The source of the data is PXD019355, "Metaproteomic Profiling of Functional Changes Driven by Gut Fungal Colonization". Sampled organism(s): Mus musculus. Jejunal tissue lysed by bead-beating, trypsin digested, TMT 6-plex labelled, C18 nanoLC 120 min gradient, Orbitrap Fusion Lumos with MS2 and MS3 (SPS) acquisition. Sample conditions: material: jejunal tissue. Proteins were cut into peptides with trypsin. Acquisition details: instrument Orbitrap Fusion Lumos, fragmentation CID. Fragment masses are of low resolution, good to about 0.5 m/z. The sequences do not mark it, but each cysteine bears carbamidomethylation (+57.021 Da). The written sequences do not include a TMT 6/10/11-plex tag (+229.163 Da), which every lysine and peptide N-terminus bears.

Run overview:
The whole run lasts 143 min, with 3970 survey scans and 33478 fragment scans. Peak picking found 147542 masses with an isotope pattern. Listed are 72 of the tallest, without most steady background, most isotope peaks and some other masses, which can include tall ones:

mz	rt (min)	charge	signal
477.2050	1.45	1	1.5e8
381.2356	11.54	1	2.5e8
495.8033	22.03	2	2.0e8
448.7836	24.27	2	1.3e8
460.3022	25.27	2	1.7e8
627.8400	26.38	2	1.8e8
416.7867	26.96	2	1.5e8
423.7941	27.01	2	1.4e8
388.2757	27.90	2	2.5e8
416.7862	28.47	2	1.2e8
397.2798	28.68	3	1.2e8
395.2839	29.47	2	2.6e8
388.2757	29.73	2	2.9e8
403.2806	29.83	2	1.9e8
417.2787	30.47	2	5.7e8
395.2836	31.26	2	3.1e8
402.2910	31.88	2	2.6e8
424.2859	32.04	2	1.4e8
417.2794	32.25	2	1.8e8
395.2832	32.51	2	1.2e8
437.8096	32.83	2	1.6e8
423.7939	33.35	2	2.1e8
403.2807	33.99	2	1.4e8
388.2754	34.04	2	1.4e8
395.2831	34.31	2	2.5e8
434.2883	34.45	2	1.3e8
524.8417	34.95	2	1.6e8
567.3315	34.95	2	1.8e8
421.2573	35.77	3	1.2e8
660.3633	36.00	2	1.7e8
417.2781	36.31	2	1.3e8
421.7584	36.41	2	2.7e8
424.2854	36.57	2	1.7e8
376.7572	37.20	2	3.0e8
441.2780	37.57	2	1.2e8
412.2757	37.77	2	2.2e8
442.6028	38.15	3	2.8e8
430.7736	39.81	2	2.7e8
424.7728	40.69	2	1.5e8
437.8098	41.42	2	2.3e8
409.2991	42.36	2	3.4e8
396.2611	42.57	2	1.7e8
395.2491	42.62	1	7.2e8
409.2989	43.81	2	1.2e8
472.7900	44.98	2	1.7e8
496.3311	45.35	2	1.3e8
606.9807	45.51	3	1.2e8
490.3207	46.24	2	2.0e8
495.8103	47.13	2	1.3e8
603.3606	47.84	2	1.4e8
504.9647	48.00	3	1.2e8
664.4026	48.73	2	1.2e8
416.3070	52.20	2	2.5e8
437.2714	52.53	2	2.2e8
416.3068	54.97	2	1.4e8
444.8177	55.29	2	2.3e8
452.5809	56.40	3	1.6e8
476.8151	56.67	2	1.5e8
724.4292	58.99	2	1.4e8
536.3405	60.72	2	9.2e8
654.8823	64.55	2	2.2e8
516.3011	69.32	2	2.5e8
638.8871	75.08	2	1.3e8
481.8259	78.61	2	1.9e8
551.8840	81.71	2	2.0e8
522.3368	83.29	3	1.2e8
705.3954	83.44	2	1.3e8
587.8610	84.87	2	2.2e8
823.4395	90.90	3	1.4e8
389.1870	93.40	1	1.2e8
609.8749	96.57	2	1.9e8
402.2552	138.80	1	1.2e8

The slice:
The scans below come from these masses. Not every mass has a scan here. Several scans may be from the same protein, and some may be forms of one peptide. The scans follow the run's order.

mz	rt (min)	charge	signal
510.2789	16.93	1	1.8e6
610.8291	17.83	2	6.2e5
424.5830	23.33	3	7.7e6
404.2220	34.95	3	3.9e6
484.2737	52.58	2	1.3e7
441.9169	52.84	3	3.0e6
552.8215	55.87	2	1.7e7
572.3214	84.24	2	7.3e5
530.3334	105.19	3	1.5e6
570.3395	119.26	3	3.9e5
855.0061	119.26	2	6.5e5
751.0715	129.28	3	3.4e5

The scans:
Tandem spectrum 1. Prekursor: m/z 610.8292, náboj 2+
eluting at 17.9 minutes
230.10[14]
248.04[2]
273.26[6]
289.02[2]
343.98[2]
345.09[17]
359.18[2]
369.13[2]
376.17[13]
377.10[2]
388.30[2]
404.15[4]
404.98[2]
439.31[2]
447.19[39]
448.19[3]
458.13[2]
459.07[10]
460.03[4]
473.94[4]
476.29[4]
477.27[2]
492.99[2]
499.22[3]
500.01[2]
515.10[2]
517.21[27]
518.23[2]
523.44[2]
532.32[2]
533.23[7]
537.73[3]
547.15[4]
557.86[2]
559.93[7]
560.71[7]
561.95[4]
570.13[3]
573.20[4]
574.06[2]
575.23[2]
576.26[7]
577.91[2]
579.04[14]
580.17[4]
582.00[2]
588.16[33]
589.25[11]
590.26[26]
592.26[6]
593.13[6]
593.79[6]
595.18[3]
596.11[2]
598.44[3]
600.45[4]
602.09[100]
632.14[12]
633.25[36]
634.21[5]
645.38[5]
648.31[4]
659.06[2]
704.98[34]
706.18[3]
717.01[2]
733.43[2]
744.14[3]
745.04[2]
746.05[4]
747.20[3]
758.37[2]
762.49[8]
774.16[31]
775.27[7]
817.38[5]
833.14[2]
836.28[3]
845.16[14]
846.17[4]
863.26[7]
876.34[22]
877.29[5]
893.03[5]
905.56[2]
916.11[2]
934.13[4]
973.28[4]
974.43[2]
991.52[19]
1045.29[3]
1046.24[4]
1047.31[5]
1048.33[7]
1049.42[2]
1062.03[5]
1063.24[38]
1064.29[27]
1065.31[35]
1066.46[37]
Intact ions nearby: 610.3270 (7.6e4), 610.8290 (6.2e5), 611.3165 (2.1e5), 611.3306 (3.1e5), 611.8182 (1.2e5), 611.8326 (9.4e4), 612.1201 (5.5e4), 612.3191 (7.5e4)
Marked peaks:
m/z 376.17: y1
m/z 447.19: y2
m/z 576.26: y3
m/z 633.25: y4
m/z 876.34: y6
m/z 345.09: b1
m/z 459.07: b2
m/z 588.16: b3
m/z 774.16: b5
m/z 845.16: b6
m/z 570.13: b3-H2O
m/z 602.09: parent-H2O++
m/z 377.10: y1 iso1
m/z 448.19: y2 iso1
m/z 460.03: b2 iso1
m/z 589.25: b3 iso1
m/z 634.21: y4 iso1
m/z 775.27: b5 iso1
m/z 846.17: b6 iso1
m/z 877.29: y6 iso1
Proposed sequence: DNEGEAK (confidence 99%)
Source protein: Cell growth regulator with EF hand domain protein 1 (Cgref1, Q8R1U2)

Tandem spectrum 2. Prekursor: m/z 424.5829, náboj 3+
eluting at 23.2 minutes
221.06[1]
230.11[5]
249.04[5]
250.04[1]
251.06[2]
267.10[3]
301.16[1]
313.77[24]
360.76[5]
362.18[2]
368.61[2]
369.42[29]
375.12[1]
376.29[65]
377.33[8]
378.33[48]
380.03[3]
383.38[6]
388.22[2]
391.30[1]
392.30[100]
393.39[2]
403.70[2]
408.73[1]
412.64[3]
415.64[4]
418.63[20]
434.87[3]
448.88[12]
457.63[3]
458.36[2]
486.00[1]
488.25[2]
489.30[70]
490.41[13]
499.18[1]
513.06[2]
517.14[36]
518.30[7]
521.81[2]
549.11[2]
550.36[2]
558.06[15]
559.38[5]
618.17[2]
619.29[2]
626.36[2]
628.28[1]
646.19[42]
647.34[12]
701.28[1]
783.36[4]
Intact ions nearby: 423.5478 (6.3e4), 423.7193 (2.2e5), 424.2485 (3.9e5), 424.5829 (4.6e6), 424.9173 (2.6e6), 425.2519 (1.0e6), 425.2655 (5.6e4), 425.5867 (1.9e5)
Marked peaks:
m/z 376.29: y1
m/z 489.30: y2
m/z 626.36: y3
m/z 313.77: y3++
m/z 378.33: y4++
m/z 517.14: b3
m/z 646.19: b4
m/z 783.36: b5
m/z 392.30: b5++
m/z 448.88: b6++
m/z 369.42: y4-H2O++
m/z 383.38: b5-H2O++
m/z 418.63: parent-H2O+++
m/z 377.33: y1 iso1
m/z 490.41: y2 iso1
m/z 518.30: b3 iso1
m/z 647.34: b4 iso1
Proposed sequence: ASEEHLK (confidence 90%)
Source protein: Nucleoside diphosphate kinase B (Nme2, Q01768)

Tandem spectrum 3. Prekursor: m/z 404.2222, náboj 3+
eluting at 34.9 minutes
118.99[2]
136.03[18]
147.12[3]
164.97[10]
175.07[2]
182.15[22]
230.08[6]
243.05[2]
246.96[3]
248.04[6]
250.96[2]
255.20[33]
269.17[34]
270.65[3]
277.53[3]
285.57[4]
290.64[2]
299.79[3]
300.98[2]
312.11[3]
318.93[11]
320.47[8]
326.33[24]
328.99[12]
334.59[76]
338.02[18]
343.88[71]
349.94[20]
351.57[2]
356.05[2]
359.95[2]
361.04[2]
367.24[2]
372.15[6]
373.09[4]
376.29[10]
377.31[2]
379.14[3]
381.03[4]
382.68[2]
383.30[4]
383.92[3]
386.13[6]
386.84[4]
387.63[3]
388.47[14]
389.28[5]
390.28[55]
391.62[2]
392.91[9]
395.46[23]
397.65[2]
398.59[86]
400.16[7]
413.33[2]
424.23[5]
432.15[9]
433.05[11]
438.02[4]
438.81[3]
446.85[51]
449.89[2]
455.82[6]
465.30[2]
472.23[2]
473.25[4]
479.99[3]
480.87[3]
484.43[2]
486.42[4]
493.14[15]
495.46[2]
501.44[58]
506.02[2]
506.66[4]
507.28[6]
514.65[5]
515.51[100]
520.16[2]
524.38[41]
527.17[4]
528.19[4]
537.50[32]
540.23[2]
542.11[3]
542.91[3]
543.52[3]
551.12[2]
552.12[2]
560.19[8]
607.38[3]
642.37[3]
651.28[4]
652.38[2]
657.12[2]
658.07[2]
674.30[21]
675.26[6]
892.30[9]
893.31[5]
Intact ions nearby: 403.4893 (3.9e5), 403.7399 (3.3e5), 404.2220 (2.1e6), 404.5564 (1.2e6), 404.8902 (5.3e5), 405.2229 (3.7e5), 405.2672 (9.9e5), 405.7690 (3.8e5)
Marked peaks:
m/z 182.15: y1
m/z 318.93: y2
m/z 432.15: y3
m/z 560.19: y4
m/z 674.30: y5
m/z 338.02: y5++
m/z 400.16: b2
m/z 537.50: b3
m/z 269.17: b3++
m/z 651.28: b4
m/z 326.33: b4++
m/z 390.28: b5++
m/z 892.30: b6
m/z 446.85: b6++
m/z 515.51: b7++
m/z 343.88: b7+++
m/z 398.59: parent-H2O+++
m/z 136.03: imm. Y
m/z 652.38: b4 iso1
m/z 675.26: y5 iso1
m/z 893.31: b6 iso1
Proposed sequence: LGHNQLHY (confidence 99%)
Source protein: Galectin-2 (Lgals2, Q9CQW5)

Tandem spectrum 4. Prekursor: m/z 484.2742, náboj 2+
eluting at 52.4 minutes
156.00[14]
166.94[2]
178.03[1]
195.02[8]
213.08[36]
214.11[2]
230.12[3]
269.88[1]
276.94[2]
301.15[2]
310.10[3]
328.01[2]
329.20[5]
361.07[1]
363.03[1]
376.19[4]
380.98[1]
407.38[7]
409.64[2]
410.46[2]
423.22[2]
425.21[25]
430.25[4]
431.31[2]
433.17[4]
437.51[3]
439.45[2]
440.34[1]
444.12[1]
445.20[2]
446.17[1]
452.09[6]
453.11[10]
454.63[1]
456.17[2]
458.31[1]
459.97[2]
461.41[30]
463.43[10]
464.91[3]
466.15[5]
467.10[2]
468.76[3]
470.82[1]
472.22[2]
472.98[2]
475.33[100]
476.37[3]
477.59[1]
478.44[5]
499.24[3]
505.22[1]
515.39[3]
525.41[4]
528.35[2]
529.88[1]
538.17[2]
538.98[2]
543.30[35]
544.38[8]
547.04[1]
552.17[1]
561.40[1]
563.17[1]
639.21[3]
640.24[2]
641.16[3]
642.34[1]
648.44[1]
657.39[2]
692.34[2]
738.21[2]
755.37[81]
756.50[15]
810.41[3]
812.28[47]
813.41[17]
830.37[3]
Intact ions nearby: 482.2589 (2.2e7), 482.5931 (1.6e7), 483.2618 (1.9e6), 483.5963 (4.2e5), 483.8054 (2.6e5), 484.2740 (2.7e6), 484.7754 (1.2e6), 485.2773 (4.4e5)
Marked peaks:
m/z 156.00: y1
m/z 213.08: y2
m/z 328.01: y3
m/z 425.21: y4
m/z 538.17: y5
m/z 639.21: y6
m/z 329.20: b1
m/z 430.25: b2
m/z 543.30: b3
m/z 755.37: b5
m/z 812.28: b6
m/z 195.02: y2-H2O
m/z 310.10: y3-H2O
m/z 525.41: b3-H2O
m/z 515.39: a3
m/z 475.33: parent-H2O++
m/z 544.38: b3 iso1
m/z 756.50: b5 iso1
m/z 813.41: b6 iso1
Proposed sequence: VTLPDGH (confidence 99%)
Source protein: Galectin-2 (Lgals2, Q9CQW5)

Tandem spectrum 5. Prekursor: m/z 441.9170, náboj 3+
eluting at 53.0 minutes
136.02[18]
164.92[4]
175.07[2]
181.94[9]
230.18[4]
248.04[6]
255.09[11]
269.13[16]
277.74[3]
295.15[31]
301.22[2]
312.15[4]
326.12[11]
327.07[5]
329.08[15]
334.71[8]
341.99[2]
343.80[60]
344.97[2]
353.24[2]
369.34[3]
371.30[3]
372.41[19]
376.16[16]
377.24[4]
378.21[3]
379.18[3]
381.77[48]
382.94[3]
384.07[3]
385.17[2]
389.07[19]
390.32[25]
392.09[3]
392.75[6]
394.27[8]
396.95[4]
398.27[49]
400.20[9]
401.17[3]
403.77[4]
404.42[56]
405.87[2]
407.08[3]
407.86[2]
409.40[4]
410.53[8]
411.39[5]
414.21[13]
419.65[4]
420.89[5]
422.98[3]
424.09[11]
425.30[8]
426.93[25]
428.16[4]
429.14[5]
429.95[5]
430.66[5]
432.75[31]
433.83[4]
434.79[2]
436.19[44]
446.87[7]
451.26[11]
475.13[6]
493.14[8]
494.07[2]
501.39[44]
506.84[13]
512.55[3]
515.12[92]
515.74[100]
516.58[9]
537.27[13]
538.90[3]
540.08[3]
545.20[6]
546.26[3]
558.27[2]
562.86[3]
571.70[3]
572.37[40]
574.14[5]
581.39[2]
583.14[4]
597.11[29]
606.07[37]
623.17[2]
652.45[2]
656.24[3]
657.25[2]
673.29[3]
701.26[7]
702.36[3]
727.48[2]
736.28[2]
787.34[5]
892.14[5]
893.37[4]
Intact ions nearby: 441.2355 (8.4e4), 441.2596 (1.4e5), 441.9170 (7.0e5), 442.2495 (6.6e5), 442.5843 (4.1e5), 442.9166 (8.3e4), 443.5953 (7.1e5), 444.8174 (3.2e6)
Compared with scan 3, this peptide measures about 113.08 Da heavier. Recurring here: that scan's b2, b3, b3++, b4++, b5++ and b7++. Moved by the same mass: that scan's y1 to 295.15 (y2 here), y4 to 673.29 (y5 here), y5 to 787.34 (y6 here).
Marked peaks:
m/z 295.15: y2
m/z 673.29: y5
m/z 787.34: y6
m/z 400.20: b2
m/z 537.27: b3
m/z 269.13: b3++
m/z 326.12: b4++
m/z 390.32: b5++
m/z 515.74: b7++
m/z 597.11: b8++
m/z 398.27: b8+++
m/z 414.21: y3-H2O
m/z 372.41: a2
m/z 436.19: parent-H2O+++
m/z 136.02: imm. Y
m/z 401.17: b2 iso1
Proposed sequence: LGHNQLHYL (confidence 99%)
Source protein: Galectin-2 (Lgals2, Q9CQW5)

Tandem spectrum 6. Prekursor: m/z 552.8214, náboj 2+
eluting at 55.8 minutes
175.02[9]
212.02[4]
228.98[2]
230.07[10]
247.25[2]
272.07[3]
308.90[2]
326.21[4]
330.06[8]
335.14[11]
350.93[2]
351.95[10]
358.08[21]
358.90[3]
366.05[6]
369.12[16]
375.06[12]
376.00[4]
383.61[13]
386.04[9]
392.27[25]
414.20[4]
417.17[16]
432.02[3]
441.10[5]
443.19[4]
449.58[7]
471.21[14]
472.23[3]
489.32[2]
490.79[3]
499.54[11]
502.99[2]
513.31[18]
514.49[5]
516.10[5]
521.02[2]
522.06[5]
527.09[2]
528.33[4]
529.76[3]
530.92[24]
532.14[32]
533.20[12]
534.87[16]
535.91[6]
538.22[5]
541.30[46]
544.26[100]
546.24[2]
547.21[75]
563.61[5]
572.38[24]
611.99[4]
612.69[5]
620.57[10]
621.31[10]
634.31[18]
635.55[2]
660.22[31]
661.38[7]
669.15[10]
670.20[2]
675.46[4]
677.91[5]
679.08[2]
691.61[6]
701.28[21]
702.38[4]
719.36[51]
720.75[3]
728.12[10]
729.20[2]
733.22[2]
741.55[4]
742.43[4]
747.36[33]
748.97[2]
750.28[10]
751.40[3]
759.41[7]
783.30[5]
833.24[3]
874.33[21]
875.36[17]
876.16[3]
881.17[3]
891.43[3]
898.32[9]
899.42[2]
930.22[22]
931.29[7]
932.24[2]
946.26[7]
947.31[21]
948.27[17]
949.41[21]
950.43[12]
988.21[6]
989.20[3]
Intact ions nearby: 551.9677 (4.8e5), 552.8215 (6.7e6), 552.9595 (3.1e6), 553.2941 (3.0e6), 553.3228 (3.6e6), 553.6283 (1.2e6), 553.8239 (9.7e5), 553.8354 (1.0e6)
Marked peaks:
m/z 175.02: y1
m/z 386.04: y3
m/z 533.20: y4
m/z 634.31: y5
m/z 747.36: y6
m/z 358.08: b1
m/z 471.21: b2
m/z 572.38: b3
m/z 719.36: b4
m/z 272.07: y2-NH3
m/z 369.12: y3-NH3
m/z 701.28: b4-H2O
m/z 443.19: a2
m/z 358.90: b1 iso1
m/z 472.23: b2 iso1
Proposed sequence: QLTFPNR (confidence 95%)
Source protein: Galectin-2 (Lgals2, Q9CQW5)

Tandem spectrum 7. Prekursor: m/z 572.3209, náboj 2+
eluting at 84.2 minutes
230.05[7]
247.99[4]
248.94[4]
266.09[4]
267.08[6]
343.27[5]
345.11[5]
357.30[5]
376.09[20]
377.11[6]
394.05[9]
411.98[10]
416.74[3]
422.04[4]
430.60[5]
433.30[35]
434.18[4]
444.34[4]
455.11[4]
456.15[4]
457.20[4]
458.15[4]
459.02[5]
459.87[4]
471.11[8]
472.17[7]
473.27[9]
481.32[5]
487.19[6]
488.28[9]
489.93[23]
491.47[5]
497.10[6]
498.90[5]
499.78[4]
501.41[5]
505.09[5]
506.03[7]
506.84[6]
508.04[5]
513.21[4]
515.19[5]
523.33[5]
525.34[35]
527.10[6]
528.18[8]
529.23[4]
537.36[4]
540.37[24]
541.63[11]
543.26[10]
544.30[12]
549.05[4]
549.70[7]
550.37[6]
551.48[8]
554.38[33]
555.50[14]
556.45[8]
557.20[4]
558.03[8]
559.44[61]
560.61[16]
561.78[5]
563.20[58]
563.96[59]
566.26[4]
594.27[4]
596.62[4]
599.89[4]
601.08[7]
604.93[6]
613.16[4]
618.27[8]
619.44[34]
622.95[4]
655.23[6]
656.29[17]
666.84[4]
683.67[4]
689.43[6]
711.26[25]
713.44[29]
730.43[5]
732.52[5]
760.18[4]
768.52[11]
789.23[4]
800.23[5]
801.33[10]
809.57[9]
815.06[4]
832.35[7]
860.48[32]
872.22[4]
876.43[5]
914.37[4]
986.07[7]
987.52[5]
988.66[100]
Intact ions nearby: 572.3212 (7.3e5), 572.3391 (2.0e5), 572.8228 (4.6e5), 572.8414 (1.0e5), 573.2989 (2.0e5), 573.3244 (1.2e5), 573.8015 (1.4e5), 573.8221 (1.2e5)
Marked peaks:
m/z 488.28: y4
m/z 801.33: y7
m/z 343.27: b1
m/z 543.26: b3
m/z 656.29: b4
m/z 713.44: b5
m/z 860.48: b6
m/z 988.66: b7
m/z 525.34: b3-H2O
m/z 444.34: a2
m/z 563.20: parent-H2O++
Proposed sequence: LEALGFQH (confidence 99%)
Source protein: ADP-ribosyl cyclase/cyclic ADP-ribose hydrolase 2 (Bst1, Q64277)

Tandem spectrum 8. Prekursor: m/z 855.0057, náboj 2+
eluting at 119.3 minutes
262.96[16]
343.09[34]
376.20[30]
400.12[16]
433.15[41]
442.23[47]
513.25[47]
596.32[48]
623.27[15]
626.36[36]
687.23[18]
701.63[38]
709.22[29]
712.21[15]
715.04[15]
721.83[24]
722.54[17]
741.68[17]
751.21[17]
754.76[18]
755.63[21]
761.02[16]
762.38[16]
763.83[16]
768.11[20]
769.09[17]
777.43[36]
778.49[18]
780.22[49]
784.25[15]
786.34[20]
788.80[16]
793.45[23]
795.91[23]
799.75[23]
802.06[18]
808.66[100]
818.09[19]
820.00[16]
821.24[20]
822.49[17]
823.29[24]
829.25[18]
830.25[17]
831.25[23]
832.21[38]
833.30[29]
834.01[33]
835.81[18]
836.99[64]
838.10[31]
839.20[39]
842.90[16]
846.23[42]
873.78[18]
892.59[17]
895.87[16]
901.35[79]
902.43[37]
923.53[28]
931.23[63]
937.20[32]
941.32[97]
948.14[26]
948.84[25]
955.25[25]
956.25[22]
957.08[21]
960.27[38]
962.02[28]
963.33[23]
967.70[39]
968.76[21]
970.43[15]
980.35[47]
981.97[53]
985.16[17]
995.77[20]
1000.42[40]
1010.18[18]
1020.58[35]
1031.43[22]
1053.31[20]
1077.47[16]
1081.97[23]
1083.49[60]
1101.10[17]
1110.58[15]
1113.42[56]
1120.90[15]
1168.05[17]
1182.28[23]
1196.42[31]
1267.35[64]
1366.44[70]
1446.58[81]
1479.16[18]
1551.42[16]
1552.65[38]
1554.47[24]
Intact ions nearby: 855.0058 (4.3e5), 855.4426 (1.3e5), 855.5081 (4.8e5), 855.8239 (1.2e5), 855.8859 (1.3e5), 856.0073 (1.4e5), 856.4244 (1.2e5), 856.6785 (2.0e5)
Marked peaks:
m/z 376.20: y1
m/z 433.15: y2
m/z 596.32: y3
m/z 709.22: y4
m/z 808.66: y5
m/z 923.53: y6
m/z 1083.49: y7
m/z 1196.42: y8
m/z 1267.35: y9
m/z 1366.44: y10
m/z 343.09: b1
m/z 442.23: b2
m/z 513.25: b3
m/z 626.36: b4
m/z 786.34: b5
m/z 901.35: b6
m/z 1000.42: b7
m/z 1113.42: b8
m/z 846.23: parent-H2O++
m/z 902.43: b6 iso1
Proposed sequence: LVALCDVLYGK (confidence 99%)
Source protein: ADP-ribosyl cyclase/cyclic ADP-ribose hydrolase 2 (Bst1, Q64277)

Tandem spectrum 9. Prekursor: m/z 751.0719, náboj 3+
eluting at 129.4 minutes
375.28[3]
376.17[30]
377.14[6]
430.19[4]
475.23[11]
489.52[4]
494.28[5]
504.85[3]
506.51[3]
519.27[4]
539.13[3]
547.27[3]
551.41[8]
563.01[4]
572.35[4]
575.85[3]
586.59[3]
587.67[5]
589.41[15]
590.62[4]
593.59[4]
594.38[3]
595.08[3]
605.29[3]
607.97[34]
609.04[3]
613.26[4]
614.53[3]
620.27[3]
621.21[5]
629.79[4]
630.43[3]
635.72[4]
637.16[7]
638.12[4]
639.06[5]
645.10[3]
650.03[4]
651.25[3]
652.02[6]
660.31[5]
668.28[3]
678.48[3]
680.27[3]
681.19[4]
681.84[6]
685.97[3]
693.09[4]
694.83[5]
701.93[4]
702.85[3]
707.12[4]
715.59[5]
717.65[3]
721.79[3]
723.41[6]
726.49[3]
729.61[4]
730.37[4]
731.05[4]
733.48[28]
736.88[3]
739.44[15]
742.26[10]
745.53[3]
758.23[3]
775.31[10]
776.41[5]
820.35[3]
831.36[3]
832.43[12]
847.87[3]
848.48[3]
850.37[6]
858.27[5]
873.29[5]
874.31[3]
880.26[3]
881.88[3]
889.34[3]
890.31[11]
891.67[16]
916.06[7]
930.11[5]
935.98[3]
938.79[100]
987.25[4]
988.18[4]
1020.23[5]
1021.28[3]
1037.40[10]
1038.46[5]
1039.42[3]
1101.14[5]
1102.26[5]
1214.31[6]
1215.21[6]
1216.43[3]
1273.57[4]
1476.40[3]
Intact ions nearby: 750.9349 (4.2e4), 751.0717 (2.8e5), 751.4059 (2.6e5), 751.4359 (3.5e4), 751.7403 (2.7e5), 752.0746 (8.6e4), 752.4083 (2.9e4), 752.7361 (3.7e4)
Marked peaks:
m/z 376.17: y1
m/z 475.23: y2
m/z 589.41: y3
m/z 775.31: y4
m/z 890.31: y5
m/z 1037.40: y6
m/z 858.27: b6
m/z 551.41: b8++
m/z 607.97: b9++
m/z 938.79: b14++
m/z 873.29: y5-NH3
m/z 430.19: a2
m/z 377.14: y1 iso1
m/z 776.41: y4 iso1
m/z 874.31: y5-NH3 iso1
m/z 1038.46: y6 iso1
Proposed sequence: DITADLENIFDWNVK (confidence 99%)
Source protein: Signal peptidase complex subunit 3 (Spcs3, Q6ZWQ7)

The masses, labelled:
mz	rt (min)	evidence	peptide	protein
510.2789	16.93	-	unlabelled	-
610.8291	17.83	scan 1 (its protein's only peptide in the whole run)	DNEGEAK	Cgref1 (rests on one peptide)
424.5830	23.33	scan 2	ASEEHLK	Nme2
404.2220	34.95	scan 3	LGHNQLHY	Lgals2
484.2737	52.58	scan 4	VTLPDGH	Lgals2
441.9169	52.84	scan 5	LGHNQLHYL	Lgals2
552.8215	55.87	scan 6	QLTFPNR	Lgals2
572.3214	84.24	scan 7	LEALGFQH	Bst1
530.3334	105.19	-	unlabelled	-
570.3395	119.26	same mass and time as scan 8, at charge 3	LVALCDVLYGK	Bst1
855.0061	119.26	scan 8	LVALCDVLYGK	Bst1
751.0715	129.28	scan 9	DITADLENIFDWNVK	Spcs3

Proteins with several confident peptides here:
- Scans 3, 4, 5 and 6: 4 peptides of Galectin-2 (Lgals2, Q9CQW5). These scans cover residues 95-117 of its 130 residues.
- Scans 7 and 8: 2 peptides of ADP-ribosyl cyclase/cyclic ADP-ribose hydrolase 2 (Bst1, Q64277). These scans cover residues 119-129 and 243-250 of its 311 residues.